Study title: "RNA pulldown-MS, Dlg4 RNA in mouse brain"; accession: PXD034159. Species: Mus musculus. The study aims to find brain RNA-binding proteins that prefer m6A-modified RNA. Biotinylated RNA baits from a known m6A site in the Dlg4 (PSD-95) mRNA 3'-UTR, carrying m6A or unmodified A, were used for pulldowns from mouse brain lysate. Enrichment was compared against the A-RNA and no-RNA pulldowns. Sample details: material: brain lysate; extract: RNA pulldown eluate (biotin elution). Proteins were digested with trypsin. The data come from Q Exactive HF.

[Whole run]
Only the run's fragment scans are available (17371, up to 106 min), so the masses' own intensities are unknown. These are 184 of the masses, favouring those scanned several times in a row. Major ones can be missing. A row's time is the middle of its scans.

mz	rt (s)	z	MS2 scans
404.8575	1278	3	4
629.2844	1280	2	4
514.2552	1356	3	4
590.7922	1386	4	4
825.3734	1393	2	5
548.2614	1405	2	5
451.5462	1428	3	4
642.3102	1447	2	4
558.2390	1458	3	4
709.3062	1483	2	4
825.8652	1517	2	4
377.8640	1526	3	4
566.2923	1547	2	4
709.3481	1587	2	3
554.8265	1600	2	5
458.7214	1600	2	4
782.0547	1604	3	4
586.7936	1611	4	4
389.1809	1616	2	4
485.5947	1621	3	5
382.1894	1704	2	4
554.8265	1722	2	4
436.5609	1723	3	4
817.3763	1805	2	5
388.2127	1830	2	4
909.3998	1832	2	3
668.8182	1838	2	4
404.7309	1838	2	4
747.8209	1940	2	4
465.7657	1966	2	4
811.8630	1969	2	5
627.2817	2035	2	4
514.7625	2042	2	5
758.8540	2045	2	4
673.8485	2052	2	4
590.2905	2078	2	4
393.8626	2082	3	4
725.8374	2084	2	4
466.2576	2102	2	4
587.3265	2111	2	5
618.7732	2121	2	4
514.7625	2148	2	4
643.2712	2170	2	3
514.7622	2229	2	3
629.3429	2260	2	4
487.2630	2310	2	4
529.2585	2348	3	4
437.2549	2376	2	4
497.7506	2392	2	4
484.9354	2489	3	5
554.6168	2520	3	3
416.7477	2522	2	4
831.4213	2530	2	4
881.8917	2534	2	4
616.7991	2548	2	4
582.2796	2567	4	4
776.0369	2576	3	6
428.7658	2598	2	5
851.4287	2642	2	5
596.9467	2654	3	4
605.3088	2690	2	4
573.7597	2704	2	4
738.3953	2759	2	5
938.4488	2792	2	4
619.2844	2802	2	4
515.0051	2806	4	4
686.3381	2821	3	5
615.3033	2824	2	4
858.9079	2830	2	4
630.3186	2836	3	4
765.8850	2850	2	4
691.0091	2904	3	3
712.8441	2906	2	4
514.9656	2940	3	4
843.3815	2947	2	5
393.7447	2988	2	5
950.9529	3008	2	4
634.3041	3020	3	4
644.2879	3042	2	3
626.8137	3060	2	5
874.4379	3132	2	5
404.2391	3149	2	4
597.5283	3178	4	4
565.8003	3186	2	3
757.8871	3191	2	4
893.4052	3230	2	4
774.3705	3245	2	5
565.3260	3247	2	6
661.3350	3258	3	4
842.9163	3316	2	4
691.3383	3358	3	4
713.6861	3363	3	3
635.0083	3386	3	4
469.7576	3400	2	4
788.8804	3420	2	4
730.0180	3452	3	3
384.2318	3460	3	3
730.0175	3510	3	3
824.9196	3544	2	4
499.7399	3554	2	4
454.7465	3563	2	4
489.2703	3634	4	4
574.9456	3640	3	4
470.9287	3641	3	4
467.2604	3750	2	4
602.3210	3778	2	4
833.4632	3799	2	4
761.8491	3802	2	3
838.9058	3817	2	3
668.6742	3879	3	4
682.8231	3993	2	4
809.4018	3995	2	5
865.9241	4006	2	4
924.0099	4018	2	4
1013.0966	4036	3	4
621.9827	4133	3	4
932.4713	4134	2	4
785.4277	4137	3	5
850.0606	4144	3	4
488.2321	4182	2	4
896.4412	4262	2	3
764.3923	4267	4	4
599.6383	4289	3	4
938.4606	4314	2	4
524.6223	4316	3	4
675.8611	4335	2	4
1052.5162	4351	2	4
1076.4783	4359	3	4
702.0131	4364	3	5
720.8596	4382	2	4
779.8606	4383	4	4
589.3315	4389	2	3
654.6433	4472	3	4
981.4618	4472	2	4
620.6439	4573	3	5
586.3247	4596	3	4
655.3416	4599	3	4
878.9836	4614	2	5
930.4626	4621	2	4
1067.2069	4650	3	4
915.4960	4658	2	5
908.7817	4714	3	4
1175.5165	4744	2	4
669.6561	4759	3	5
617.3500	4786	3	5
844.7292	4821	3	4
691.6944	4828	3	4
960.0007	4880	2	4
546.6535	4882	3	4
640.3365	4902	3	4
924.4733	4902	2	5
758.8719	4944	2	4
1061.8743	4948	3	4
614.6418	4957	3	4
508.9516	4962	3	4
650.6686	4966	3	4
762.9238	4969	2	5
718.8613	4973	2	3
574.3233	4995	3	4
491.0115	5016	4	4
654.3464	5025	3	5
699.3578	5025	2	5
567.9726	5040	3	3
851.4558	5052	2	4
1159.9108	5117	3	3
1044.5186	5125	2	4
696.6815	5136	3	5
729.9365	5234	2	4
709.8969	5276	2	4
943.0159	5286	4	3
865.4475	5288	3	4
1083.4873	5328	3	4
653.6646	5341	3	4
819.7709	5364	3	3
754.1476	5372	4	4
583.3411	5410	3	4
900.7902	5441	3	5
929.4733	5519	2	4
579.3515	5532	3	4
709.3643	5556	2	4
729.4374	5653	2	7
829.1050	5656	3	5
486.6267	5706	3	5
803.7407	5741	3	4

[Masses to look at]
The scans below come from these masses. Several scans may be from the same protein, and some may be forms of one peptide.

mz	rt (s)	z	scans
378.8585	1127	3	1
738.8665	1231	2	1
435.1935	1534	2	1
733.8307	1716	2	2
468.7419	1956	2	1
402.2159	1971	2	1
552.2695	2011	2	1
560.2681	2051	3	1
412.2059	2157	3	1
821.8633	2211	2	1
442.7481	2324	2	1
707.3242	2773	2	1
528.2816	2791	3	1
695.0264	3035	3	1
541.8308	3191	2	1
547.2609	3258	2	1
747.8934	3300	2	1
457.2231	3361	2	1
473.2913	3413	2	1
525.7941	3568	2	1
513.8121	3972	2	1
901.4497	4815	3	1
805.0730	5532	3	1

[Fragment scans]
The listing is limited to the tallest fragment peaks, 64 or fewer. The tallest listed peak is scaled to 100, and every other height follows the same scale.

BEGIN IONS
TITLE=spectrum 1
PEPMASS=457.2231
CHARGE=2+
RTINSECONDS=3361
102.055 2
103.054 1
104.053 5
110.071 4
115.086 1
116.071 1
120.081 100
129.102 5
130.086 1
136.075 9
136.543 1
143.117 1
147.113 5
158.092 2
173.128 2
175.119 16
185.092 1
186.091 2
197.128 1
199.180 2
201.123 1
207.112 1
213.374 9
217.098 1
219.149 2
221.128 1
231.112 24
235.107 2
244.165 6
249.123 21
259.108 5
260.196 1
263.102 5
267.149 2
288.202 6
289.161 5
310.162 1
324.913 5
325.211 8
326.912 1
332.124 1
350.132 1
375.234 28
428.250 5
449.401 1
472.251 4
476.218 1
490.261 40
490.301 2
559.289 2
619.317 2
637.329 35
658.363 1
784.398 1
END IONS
Best match: EFFDSIR (prob. 99%)
Source protein: Isoform 2 of Leucine-rich repeat flightless-interacting protein 1 (Lrrfip1, Q3UZ39-2) (or a close relative)
Peak labels:
m/z 102.055: a(1)
m/z 120.081: imm F
m/z 158.092: y(1)-NH3
m/z 173.128: SI-CO internal
m/z 175.119: y(1)
m/z 201.123: SI internal
m/z 235.107: FD-CO internal
m/z 249.123: a(2)
m/z 259.108: b(2)-H2O
m/z 263.102: FD internal
m/z 288.202: y(2)
m/z 310.162: y(5)-H2O^2+
m/z 332.124: FDS-H2O internal
m/z 350.132: FDS internal
m/z 375.234: y(3)
m/z 472.251: y(4)-H2O
m/z 490.261: y(4)
m/z 619.317: y(5)-H2O
m/z 637.329: y(5)
m/z 784.398: y(6)

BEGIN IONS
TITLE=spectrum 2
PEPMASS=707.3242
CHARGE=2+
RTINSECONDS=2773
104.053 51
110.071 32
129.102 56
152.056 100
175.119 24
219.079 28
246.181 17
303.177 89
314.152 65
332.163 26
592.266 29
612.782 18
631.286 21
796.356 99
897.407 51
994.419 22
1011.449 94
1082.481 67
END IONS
Best match: MSLANTGFSSDQR (prob. 99%)
Source protein: Ras-specific guanine nucleotide-releasing factor 1 (Rasgrf1, P27671)
Peak labels:
m/z 104.053: imm M
m/z 175.119: y(1)
m/z 219.079: b(2)
m/z 303.177: y(2)
m/z 314.152: b(3)-H2O
m/z 332.163: b(3)
m/z 592.266: y(5)
m/z 796.356: y(7)
m/z 897.407: y(8)
m/z 994.419: y(9)-NH3
m/z 1011.449: y(9)
m/z 1082.481: y(10)

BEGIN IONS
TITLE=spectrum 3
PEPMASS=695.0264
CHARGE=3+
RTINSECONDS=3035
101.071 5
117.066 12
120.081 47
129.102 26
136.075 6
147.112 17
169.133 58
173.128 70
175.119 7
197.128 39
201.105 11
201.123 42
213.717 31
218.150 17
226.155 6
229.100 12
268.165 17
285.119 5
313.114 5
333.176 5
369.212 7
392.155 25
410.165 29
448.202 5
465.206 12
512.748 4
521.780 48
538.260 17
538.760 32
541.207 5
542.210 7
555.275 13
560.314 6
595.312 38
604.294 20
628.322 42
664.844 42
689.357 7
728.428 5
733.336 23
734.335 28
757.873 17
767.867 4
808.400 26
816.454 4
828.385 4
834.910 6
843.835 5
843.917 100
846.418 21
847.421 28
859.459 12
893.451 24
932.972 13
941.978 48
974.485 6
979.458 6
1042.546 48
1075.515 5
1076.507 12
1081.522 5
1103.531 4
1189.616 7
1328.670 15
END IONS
Best match: SLPVATGEPKEDGLEGQISR (prob. 99%)
Source protein: N-terminal EF-hand calcium-binding protein 2 (Necab2, Q91ZP9)
Peak labels:
m/z 101.071: imm Q
m/z 173.128: a(2)
m/z 175.119: y(1)
m/z 201.123: b(2)
m/z 268.165: PVA internal
m/z 369.212: PVAT internal
m/z 555.275: PVATGE internal
m/z 560.314: y(5)
m/z 604.294: b(12)-NH3^2+
m/z 628.322: y(18)^3+
m/z 664.844: y(12)^2+
m/z 689.357: y(6)
m/z 757.873: y(14)^2+
m/z 808.400: y(15)^2+
m/z 834.910: y(16)-H2O^2+
m/z 843.917: y(16)^2+
m/z 859.459: y(8)
m/z 893.451: y(17)^2+
m/z 932.972: y(18)-H2O^2+
m/z 941.978: y(18)^2+
m/z 974.485: y(9)
m/z 1103.531: y(10)
m/z 1328.670: y(12)

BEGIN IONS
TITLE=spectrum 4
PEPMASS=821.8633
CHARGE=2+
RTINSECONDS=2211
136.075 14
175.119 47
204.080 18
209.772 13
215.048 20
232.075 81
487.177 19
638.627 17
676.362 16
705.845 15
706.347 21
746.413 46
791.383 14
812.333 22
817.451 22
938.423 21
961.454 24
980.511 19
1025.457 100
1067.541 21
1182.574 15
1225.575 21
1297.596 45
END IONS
Best match: GSGDTSISM[Oxidation]DTEASIR (prob. 90%)
Source protein: Isoform 2 of Leucine-rich repeat flightless-interacting protein 1 (Lrrfip1, Q3UZ39-2) (or a close relative)
Peak labels:
m/z 175.119: y(1)
m/z 487.177: b(6)-H2O
m/z 676.362: y(6)
m/z 791.383: y(7)
m/z 938.423: y(8)
m/z 961.454: y(9)-CH4SO
m/z 1025.457: y(9)
m/z 1225.575: y(11)

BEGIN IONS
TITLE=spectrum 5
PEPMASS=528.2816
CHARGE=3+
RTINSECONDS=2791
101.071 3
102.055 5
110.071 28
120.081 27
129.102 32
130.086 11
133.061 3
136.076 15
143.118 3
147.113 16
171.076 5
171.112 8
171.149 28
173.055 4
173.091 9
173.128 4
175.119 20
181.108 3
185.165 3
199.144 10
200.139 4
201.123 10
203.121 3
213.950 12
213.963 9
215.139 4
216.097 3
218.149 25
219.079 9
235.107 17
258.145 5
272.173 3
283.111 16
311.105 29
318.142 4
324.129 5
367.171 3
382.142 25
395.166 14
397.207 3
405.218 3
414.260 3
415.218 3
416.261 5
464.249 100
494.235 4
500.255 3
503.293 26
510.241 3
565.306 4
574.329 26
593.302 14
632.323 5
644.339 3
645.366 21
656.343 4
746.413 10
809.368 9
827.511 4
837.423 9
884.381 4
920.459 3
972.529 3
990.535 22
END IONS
Best match: VVEGHAPFTAASLQR (prob. 99%)
Source protein: E3 ubiquitin-protein ligase HERC2 (Herc2, Q4U2R1)
Peak labels:
m/z 101.071: imm Q
m/z 102.055: imm E
m/z 110.071: imm H
m/z 120.081: imm F
m/z 171.149: a(2)
m/z 175.119: y(1)
m/z 199.144: b(2)
m/z 324.129: EGH internal
m/z 395.166: EGHA internal
m/z 416.261: y(3)
m/z 503.293: y(4)
m/z 565.306: a(6)
m/z 574.329: y(5)
m/z 593.302: b(6)
m/z 645.366: y(6)
m/z 746.413: y(7)
m/z 837.423: b(8)
m/z 920.459: b(9)-H2O
m/z 972.529: y(9)-H2O
m/z 990.535: y(9)

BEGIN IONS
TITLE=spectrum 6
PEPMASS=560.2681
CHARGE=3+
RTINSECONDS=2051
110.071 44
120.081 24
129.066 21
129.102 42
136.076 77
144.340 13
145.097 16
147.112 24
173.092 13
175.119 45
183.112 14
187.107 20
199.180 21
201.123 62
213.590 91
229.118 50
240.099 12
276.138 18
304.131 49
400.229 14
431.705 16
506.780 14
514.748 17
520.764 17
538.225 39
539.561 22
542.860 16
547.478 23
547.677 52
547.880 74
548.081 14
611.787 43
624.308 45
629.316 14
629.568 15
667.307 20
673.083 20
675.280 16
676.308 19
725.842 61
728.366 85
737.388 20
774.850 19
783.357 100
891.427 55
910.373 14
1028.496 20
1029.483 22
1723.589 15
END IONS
Best match: IDVEGHHYGPSSPQR (prob. 99%)
Source protein: Glycerophosphocholine cholinephosphodiesterase ENPP6 (Enpp6, Q8BGN3)
Peak labels:
m/z 110.071: imm H
m/z 136.076: imm Y
m/z 175.119: y(1)
m/z 201.123: a(2)
m/z 229.118: b(2)
m/z 400.229: y(3)
m/z 514.748: y(9)^2+
m/z 611.787: y(11)^2+
m/z 667.307: y(12)-H2O^2+
m/z 676.308: y(12)^2+
m/z 725.842: y(13)^2+
m/z 728.366: y(7)
m/z 774.850: y(14)-NH3^2+
m/z 783.357: y(14)^2+
m/z 891.427: y(8)
m/z 1028.496: y(9)

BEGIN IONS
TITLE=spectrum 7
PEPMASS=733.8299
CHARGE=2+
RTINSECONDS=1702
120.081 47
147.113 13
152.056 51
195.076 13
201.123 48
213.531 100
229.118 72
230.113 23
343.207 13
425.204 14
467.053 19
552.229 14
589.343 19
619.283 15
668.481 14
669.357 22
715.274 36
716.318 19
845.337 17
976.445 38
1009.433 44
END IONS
Best match: unidentified

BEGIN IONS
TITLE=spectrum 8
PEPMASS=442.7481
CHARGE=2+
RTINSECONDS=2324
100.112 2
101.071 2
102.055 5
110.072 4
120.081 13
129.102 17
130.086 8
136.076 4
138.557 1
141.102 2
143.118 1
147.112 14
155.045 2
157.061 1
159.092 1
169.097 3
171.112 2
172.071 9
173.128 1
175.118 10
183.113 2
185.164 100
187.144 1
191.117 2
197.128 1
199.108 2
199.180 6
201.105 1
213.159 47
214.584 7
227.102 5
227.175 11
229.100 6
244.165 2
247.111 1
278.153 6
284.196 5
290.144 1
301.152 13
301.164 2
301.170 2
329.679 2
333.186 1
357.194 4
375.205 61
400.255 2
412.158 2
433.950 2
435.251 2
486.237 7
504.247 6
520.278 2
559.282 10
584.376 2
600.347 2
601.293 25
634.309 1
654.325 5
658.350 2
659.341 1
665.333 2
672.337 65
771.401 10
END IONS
Best match: LVAPEPMK (prob. 99%)
Source protein: N-terminal EF-hand calcium-binding protein 2 (Necab2, Q91ZP9)
Peak labels:
m/z 102.055: imm E
m/z 129.102: y(1)-H2O
m/z 130.086: y(1)-NH3
m/z 141.102: AP-CO internal
m/z 143.118: VA-CO internal
m/z 147.112: y(1)
m/z 169.097: AP internal
m/z 171.112: VA internal
m/z 185.164: a(2)
m/z 199.108: PE-CO internal
m/z 201.105: PM-CO internal
m/z 213.159: b(2)
m/z 227.102: PE internal
m/z 229.100: PM internal
m/z 278.153: y(2)
m/z 284.196: b(3)
m/z 301.152: y(5)^2+
m/z 357.194: y(3)-H2O
m/z 375.205: y(3)
m/z 486.237: y(4)-H2O
m/z 504.247: y(4)
m/z 654.325: y(6)-H2O
m/z 672.337: y(6)
m/z 771.401: y(7)

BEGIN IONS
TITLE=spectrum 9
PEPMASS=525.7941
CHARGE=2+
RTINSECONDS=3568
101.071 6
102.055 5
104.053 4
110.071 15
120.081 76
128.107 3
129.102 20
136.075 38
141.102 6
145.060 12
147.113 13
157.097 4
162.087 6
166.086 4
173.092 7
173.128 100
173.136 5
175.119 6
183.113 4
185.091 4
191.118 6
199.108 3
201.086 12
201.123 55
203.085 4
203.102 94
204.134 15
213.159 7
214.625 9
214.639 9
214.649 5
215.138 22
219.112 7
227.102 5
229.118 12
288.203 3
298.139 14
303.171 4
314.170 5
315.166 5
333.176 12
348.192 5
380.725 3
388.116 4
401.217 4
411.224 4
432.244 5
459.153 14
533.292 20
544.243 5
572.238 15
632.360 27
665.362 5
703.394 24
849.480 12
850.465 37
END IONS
Best match: SLFAVTVEGK (prob. 99%)
Source protein: E3 ubiquitin-protein ligase HERC2 (Herc2, Q4U2R1)
Peak labels:
m/z 102.055: imm E
m/z 120.081: imm F
m/z 129.102: y(1)-H2O
m/z 147.113: y(1)
m/z 173.128: a(2)
m/z 183.113: b(2)-H2O
m/z 191.118: FA-CO internal
m/z 201.123: b(2)
m/z 204.134: y(2)
m/z 219.112: FA internal
m/z 229.118: VE internal
m/z 315.166: y(3)-H2O
m/z 333.176: y(3)
m/z 348.192: b(3)
m/z 401.217: b(4)-H2O
m/z 432.244: y(4)
m/z 533.292: y(5)
m/z 632.360: y(6)
m/z 703.394: y(7)
m/z 850.465: y(8)

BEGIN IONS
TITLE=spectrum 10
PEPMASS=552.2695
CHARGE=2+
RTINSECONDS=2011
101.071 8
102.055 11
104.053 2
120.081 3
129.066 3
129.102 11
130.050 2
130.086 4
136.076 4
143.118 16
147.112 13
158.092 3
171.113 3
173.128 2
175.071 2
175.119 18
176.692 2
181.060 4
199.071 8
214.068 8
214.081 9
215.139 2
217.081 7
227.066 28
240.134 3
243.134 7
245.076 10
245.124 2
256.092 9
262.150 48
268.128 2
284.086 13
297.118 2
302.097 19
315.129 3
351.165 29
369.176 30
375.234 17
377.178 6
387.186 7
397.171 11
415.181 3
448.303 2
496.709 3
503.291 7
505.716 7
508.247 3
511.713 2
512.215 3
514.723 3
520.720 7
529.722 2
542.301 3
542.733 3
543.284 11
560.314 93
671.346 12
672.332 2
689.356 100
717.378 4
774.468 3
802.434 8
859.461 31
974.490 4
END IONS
Compared with scan 3, the neutral mass is about 979.53 Da lighter. Recurring here: scan 3's y(1), y(5), y(6), y(8) and y(9).
Best match: EDGLEGQISR (prob. 99%)
Source protein: N-terminal EF-hand calcium-binding protein 2 (Necab2, Q91ZP9)
Peak labels:
m/z 101.071: imm Q
m/z 102.055: a(1)
m/z 143.118: GL-CO internal
m/z 158.092: y(1)-NH3
m/z 171.113: GL internal
m/z 175.119: y(1)
m/z 215.139: LE-CO internal
m/z 217.081: a(2)
m/z 227.066: b(2)-H2O
m/z 243.134: LE internal
m/z 245.076: b(2)
m/z 245.124: y(2)-NH3
m/z 262.150: y(2)
m/z 284.086: b(3)-H2O
m/z 297.118: EGQ-H2O internal
m/z 302.097: b(3)
m/z 315.129: EGQ internal
m/z 375.234: y(3)
m/z 387.186: a(4)
m/z 397.171: b(4)-H2O
m/z 415.181: b(4)
m/z 503.291: y(4)
m/z 542.301: y(5)-H2O
m/z 543.284: y(5)-NH3
m/z 560.314: y(5)
m/z 671.346: y(6)-H2O
m/z 672.332: y(6)-NH3
m/z 689.356: y(6)
m/z 802.434: y(7)
m/z 859.461: y(8)
m/z 974.490: y(9)

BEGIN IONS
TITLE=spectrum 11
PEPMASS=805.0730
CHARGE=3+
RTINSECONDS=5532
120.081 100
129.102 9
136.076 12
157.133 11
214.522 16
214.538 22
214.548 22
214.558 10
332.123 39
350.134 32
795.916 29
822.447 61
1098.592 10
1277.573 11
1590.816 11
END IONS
Best match: DSFVSSSLPTFFYIPHQEALK (prob. 60%) / something unlisted (prob. 40%)
Source protein: Unconventional myosin-IXa (Myo9a, Q8C170), if the peptide is right
Peak labels:
m/z 120.081: imm F
m/z 129.102: y(1)-H2O
m/z 136.076: imm Y
m/z 332.123: b(3)-H2O
m/z 350.134: b(3)
m/z 795.916: y(13)^2+
m/z 822.447: y(7)
m/z 1098.592: y(9)
m/z 1590.816: y(13)

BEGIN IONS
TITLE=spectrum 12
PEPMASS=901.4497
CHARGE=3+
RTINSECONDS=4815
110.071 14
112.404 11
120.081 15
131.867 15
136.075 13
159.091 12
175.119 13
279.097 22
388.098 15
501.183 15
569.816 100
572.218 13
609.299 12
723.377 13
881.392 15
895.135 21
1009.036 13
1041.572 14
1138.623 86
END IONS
Best match: TGSEPSPPQGGGSLGPSAPPEEIWVLR (prob. 60%) / something unlisted (prob. 40%)
Source protein: Caskin-1 (Caskin1, Q6P9K8), if the peptide is right
Peak labels:
m/z 159.091: imm W
m/z 175.119: y(1)
m/z 569.816: y(9)^2+
m/z 881.392: b(9)
m/z 1041.572: y(8)
m/z 1138.623: y(9)

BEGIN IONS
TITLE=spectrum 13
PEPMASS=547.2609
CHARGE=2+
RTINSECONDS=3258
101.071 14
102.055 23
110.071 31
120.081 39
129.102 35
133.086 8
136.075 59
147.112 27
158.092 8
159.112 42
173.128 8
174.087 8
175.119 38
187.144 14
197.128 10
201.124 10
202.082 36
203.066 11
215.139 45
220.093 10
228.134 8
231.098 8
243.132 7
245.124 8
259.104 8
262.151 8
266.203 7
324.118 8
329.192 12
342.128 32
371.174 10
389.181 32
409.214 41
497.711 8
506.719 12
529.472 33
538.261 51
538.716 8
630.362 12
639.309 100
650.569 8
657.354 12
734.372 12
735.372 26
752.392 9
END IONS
Best match: [Gln->pyro-Glu]-QETLTEFSR (prob. 99%)
Source protein: IQ calmodulin-binding motif-containing protein 1 (Iqcb1, Q8BP00)
Peak labels:
m/z 101.071: imm Q
m/z 102.055: imm E
m/z 120.081: imm F
m/z 158.092: y(1)-NH3
m/z 175.119: y(1)
m/z 245.124: y(2)-NH3
m/z 262.151: y(2)
m/z 324.118: b(3)-H2O
m/z 342.128: b(3)
m/z 409.214: y(3)
m/z 538.261: y(4)
m/z 639.309: y(5)
m/z 735.372: y(6)-NH3
m/z 752.392: y(6)

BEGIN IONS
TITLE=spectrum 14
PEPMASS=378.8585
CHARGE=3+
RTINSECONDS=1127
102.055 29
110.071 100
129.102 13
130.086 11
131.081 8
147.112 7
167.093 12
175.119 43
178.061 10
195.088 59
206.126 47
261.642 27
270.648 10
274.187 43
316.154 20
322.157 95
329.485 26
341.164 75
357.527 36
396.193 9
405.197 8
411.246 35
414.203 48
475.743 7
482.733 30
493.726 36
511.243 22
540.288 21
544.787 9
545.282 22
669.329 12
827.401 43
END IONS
Best match: LGHGTEEHVR (prob. 99%)
Source protein: E3 ubiquitin-protein ligase HERC2 (Herc2, Q4U2R1)
Peak labels:
m/z 102.055: imm E
m/z 110.071: imm H
m/z 167.093: GH-CO internal
m/z 175.119: y(1)
m/z 195.088: GH internal
m/z 206.126: y(3)^2+
m/z 261.642: y(4)-H2O^2+
m/z 270.648: y(4)^2+
m/z 274.187: y(2)
m/z 322.157: y(8)^3+
m/z 341.164: y(9)^3+
m/z 405.197: y(7)-H2O^2+
m/z 411.246: y(3)
m/z 414.203: y(7)^2+
m/z 482.733: y(8)^2+
m/z 511.243: y(9)^2+
m/z 540.288: y(4)
m/z 669.329: y(5)
m/z 827.401: y(7)

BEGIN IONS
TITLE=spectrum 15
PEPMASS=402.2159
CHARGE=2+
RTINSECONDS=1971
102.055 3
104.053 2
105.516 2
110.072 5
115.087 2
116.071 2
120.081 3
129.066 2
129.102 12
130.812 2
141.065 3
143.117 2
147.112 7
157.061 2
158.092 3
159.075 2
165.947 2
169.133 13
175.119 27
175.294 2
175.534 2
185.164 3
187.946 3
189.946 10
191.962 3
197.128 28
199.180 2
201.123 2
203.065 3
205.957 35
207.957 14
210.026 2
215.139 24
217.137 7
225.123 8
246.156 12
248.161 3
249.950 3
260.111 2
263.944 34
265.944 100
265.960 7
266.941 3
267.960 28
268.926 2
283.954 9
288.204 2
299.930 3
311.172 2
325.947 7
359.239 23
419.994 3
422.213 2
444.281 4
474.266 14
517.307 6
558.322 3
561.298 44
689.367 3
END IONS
Best match: ELSDIAR (prob. 90%)
Peak labels:
m/z 102.055: a(1)
m/z 158.092: y(1)-NH3
m/z 175.119: y(1)
m/z 215.139: a(2)
m/z 225.123: b(2)-H2O
m/z 246.156: y(2)
m/z 359.239: y(3)
m/z 474.266: y(4)
m/z 561.298: y(5)

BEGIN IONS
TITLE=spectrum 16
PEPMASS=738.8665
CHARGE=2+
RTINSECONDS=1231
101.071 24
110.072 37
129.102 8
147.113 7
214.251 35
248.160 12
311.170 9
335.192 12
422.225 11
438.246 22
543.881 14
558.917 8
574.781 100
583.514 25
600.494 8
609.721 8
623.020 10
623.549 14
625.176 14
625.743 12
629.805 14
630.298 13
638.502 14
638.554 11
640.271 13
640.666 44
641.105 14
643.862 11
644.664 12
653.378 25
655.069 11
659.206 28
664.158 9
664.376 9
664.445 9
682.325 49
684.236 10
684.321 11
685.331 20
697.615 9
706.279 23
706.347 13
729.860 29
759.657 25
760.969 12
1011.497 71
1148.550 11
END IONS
Best match: ISQHGGSSTSLSSTK (prob. 99%)
Source protein: Serine/threonine-protein kinase DCLK1 (Dclk1, Q9JLM8)
Peak labels:
m/z 101.071: imm Q
m/z 110.072: imm H
m/z 129.102: y(1)-H2O
m/z 147.113: y(1)
m/z 248.160: y(2)
m/z 311.170: b(3)-H2O
m/z 335.192: y(3)
m/z 422.225: y(4)
m/z 574.781: y(12)^2+
m/z 629.805: y(13)-H2O^2+
m/z 630.298: y(13)-NH3^2+
m/z 682.325: y(14)^2+
m/z 729.860: parent-H2O^2+
m/z 1011.497: y(11)
m/z 1148.550: y(12)

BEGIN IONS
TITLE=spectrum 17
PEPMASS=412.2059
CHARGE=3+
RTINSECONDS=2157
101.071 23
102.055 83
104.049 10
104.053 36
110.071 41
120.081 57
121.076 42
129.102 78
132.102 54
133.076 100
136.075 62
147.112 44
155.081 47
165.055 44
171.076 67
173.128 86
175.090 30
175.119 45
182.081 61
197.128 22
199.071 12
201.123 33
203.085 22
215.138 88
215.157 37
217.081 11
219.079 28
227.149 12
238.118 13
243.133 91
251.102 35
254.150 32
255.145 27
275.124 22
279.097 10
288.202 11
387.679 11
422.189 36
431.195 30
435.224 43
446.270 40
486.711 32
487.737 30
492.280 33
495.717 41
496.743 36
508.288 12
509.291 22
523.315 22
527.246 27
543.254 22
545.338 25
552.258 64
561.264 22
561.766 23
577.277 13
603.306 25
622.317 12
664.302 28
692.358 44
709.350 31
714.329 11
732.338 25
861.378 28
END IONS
Best match: LESLQHHEEL (prob. 99%)
Source protein: ATP-dependent 6-phosphofructokinase, platelet type (Pfkp, Q9WUA3)
Peak labels:
m/z 101.071: imm Q
m/z 102.055: imm E
m/z 110.071: imm H
m/z 132.102: y(1)
m/z 215.138: a(2)
m/z 243.133: b(2)
m/z 387.679: y(6)-H2O^2+
m/z 487.737: b(8)^2+
m/z 496.743: y(8)^2+
m/z 527.246: y(4)
m/z 543.254: b(9)-H2O^2+
m/z 552.258: b(9)^2+
m/z 561.264: y(9)^2+
m/z 561.766: y(9)^2+ isotope
m/z 664.302: y(5)

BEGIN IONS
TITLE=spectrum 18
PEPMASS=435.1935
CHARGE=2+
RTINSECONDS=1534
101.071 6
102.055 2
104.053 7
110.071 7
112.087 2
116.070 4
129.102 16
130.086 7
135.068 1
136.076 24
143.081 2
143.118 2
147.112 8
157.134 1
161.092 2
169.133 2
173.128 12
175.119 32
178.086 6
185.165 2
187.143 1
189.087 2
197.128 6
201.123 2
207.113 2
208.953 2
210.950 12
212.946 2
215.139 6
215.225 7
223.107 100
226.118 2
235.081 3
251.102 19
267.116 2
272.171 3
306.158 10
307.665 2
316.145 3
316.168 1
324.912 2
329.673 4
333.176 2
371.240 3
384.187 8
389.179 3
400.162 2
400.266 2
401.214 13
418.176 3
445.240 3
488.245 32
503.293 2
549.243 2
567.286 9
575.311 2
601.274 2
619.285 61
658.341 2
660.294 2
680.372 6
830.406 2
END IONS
Best match: SYMSPER (prob. 95%)
Source protein: Dual specificity mitogen-activated protein kinase kinase 1 (Map2k1, P31938) (or a close relative)
Peak labels:
m/z 102.055: imm E
m/z 104.053: imm M
m/z 112.087: imm R-NH3
m/z 136.076: imm Y
m/z 175.119: y(1)
m/z 223.107: a(2)
m/z 251.102: b(2)
m/z 384.187: y(3)-NH3
m/z 401.214: y(3)
m/z 488.245: y(4)
m/z 601.274: y(5)-H2O
m/z 619.285: y(5)

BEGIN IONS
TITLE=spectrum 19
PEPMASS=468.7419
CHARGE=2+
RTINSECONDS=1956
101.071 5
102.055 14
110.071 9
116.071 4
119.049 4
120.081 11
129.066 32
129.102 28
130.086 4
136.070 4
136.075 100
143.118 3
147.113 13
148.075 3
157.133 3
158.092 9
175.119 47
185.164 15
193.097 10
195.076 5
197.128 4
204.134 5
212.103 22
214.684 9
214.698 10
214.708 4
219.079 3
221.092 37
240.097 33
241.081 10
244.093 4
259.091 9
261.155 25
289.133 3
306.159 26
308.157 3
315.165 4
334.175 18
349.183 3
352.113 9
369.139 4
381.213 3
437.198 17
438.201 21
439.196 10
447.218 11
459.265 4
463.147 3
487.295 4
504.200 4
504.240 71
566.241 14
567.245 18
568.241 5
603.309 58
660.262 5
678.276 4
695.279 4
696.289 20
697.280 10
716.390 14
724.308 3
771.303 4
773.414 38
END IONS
Best match: YGLVGGEGGK (prob. 99%)
Source protein: Tenascin-R (Tnr, Q8BYI9)
Peak labels:
m/z 102.055: imm E
m/z 129.102: y(1)-H2O
m/z 130.086: y(1)-NH3
m/z 136.075: imm Y
m/z 147.113: y(1)
m/z 193.097: a(2)
m/z 204.134: y(2)
m/z 221.092: b(2)
m/z 244.093: GGE internal
m/z 261.155: y(3)
m/z 334.175: b(3)
m/z 447.218: y(5)
m/z 504.240: y(6)
m/z 603.309: y(7)
m/z 716.390: y(8)
m/z 773.414: y(9)

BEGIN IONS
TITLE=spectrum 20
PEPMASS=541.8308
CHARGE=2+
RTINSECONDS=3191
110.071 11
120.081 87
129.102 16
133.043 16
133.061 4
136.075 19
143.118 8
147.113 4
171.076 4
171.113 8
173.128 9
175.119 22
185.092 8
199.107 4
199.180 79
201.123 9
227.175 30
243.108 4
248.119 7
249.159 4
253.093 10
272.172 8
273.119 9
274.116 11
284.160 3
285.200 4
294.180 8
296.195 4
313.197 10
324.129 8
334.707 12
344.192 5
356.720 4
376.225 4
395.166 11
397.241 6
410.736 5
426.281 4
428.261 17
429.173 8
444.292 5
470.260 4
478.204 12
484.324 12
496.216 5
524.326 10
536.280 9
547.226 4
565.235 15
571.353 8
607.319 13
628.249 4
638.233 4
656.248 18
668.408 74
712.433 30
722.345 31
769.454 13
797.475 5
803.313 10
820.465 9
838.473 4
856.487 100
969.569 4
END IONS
Best match: LLSTPSPVIR (prob. 99%)
Source protein: IQ calmodulin-binding motif-containing protein 1 (Iqcb1, Q8BP00)
Peak labels:
m/z 171.113: TP-CO internal
m/z 173.128: LS-CO internal
m/z 175.119: y(1)
m/z 185.092: PS internal
m/z 199.107: TP internal
m/z 199.180: a(2)
m/z 201.123: LS internal
m/z 227.175: b(2)
m/z 284.160: SPV internal
m/z 296.195: b(3)-H2O
m/z 334.707: y(6)^2+
m/z 376.225: y(7)-H2O^2+
m/z 397.241: b(4)-H2O
m/z 484.324: y(4)
m/z 571.353: y(5)
m/z 668.408: y(6)
m/z 769.454: y(7)
m/z 838.473: y(8)-H2O
m/z 856.487: y(8)
m/z 969.569: y(9)

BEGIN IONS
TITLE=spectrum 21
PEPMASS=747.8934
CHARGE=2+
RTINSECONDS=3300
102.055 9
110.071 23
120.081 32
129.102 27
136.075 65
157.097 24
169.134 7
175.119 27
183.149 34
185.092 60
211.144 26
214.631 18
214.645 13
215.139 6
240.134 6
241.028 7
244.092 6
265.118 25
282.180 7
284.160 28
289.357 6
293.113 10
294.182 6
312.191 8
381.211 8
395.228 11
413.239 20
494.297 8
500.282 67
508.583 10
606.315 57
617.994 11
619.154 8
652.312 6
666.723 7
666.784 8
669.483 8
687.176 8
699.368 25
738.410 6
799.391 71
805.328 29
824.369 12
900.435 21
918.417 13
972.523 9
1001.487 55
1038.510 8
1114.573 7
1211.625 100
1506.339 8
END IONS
Best match: SPVPITTPSDPIDR (prob. 99%)
Source protein: Acetyl-CoA carboxylase 2 (Acacb, E9Q4Z2)
Peak labels:
m/z 157.097: a(2)
m/z 175.119: y(1)
m/z 183.149: PI-CO internal
m/z 185.092: b(2)
m/z 211.144: PI internal
m/z 215.139: IT internal
m/z 284.160: b(3)
m/z 294.182: PVP internal
m/z 312.191: PIT internal
m/z 381.211: b(4)
m/z 413.239: PITT internal
m/z 494.297: b(5)
m/z 500.282: y(4)
m/z 606.315: y(11)^2+
m/z 799.391: y(7)
m/z 900.435: y(8)
m/z 1001.487: y(9)
m/z 1114.573: y(10)
m/z 1211.625: y(11)

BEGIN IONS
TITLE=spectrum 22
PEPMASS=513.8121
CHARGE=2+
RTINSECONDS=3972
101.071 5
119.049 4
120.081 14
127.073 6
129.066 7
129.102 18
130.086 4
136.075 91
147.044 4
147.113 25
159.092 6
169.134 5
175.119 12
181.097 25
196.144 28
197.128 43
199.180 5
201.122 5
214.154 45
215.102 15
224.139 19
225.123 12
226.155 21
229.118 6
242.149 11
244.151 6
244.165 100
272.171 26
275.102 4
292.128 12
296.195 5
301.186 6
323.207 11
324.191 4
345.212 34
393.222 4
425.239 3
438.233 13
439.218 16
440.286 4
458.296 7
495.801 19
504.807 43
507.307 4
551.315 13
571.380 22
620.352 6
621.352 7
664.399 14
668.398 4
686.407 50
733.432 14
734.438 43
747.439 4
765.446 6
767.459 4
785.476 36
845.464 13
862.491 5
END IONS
Best match: QLVDLLTPK (prob. 99%)
Source protein: IQ calmodulin-binding motif-containing protein 1 (Iqcb1, Q8BP00)
Peak labels:
m/z 101.071: a(1)
m/z 129.102: y(1)-H2O
m/z 130.086: y(1)-NH3
m/z 147.113: y(1)
m/z 201.122: DL-CO internal
m/z 214.154: a(2)
m/z 215.102: VD internal
m/z 224.139: b(2)-H2O
m/z 225.123: b(2)-NH3
m/z 226.155: y(2)-H2O
m/z 229.118: DL internal
m/z 242.149: b(2)
m/z 244.165: y(2)
m/z 323.207: b(3)-H2O
m/z 324.191: b(3)-NH3
m/z 345.212: y(3)
m/z 438.233: b(4)-H2O
m/z 439.218: b(4)-NH3
m/z 440.286: y(4)-H2O
m/z 458.296: y(4)
m/z 504.807: parent-H2O^2+
m/z 551.315: b(5)-H2O
m/z 571.380: y(5)
m/z 664.399: b(6)-H2O
m/z 668.398: y(6)-H2O
m/z 686.407: y(6)
m/z 765.446: b(7)-H2O
m/z 767.459: y(7)-H2O
m/z 785.476: y(7)

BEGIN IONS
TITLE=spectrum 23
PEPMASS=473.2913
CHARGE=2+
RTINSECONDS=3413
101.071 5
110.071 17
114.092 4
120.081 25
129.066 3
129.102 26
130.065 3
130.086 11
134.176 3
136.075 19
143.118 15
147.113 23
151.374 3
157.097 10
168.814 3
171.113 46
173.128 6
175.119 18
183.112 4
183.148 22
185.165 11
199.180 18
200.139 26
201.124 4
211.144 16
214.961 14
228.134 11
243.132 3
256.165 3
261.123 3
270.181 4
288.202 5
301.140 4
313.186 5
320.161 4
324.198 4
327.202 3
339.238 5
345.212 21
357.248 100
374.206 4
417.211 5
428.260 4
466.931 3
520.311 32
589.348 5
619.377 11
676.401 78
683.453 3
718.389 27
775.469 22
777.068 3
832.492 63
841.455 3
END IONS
Best match: LGVGVYPIK (prob. 99%)
Source protein: Membrane-associated phosphatidylinositol transfer protein 2 (Pitpnm2, Q6ZPQ6)
Peak labels:
m/z 129.102: y(1)-H2O
m/z 130.086: y(1)-NH3
m/z 136.075: imm Y
m/z 143.118: a(2)
m/z 147.113: y(1)
m/z 157.097: GV internal
m/z 171.113: b(2)
m/z 183.148: PI-CO internal
m/z 211.144: PI internal
m/z 256.165: VGV internal
m/z 261.123: YP internal
m/z 270.181: b(3)
m/z 313.186: GVGV internal
m/z 320.161: GVY internal
m/z 327.202: b(4)
m/z 339.238: y(3)-H2O
m/z 357.248: y(3)
m/z 374.206: YPI internal
m/z 417.211: GVYP internal
m/z 520.311: y(4)
m/z 619.377: y(5)
m/z 676.401: y(6)
m/z 775.469: y(7)
m/z 832.492: y(8)

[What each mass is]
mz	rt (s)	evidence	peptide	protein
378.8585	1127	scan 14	LGHGTEEHVR	Herc2
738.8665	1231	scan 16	ISQHGGSSTSLSSTK	Dclk1
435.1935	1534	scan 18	SYMSPER	Map2k1 (or a close relative)
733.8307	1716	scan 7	unassigned	-
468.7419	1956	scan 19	YGLVGGEGGK	Tnr
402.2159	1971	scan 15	ELSDIAR	-
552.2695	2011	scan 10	EDGLEGQISR	Necab2
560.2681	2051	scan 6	IDVEGHHYGPSSPQR	Enpp6
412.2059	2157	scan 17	LESLQHHEEL	Pfkp
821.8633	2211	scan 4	GSGDTSISM[Oxidation]DTEASIR	Lrrfip1 (or a close relative)
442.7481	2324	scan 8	LVAPEPMK	Necab2
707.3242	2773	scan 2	MSLANTGFSSDQR	Rasgrf1
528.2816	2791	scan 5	VVEGHAPFTAASLQR	Herc2
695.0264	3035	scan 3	SLPVATGEPKEDGLEGQISR	Necab2
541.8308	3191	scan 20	LLSTPSPVIR	Iqcb1
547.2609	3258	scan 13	[Gln->pyro-Glu]-QETLTEFSR	Iqcb1
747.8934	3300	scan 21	SPVPITTPSDPIDR	Acacb
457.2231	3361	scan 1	EFFDSIR	Lrrfip1 (or a close relative)
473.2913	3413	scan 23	LGVGVYPIK	Pitpnm2
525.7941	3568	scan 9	SLFAVTVEGK	Herc2
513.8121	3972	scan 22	QLVDLLTPK	Iqcb1
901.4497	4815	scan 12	TGSEPSPPQGGGSLGPSAPPEEIWVLR (uncertain)	Caskin1, if the peptide is right
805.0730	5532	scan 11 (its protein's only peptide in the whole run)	DSFVSSSLPTFFYIPHQEALK (uncertain)	Myo9a, if the peptide is right (rests on one peptide)

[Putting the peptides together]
- Scans 1 and 4: 2 peptides of Isoform 2 of Leucine-rich repeat flightless-interacting protein 1 (Lrrfip1, Q3UZ39-2). These scans cover residues 235-250 and 403-409 of its 628 residues. Each could also come from a close relative.
- Scans 3, 8 and 10: 3 peptides of N-terminal EF-hand calcium-binding protein 2 (Necab2, Q91ZP9). These scans cover residues 230-257 of its 389 residues.
- Scans 5, 9 and 14: 3 peptides of E3 ubiquitin-protein ligase HERC2 (Herc2, Q4U2R1). These scans cover residues 690-699, 2056-2070 and 3004-3013 of its 4836 residues.
- Scans 13, 20 and 22: 3 peptides of IQ calmodulin-binding motif-containing protein 1 (Iqcb1, Q8BP00). These scans cover residues 218-227, 264-272 and 276-284 of its 598 residues.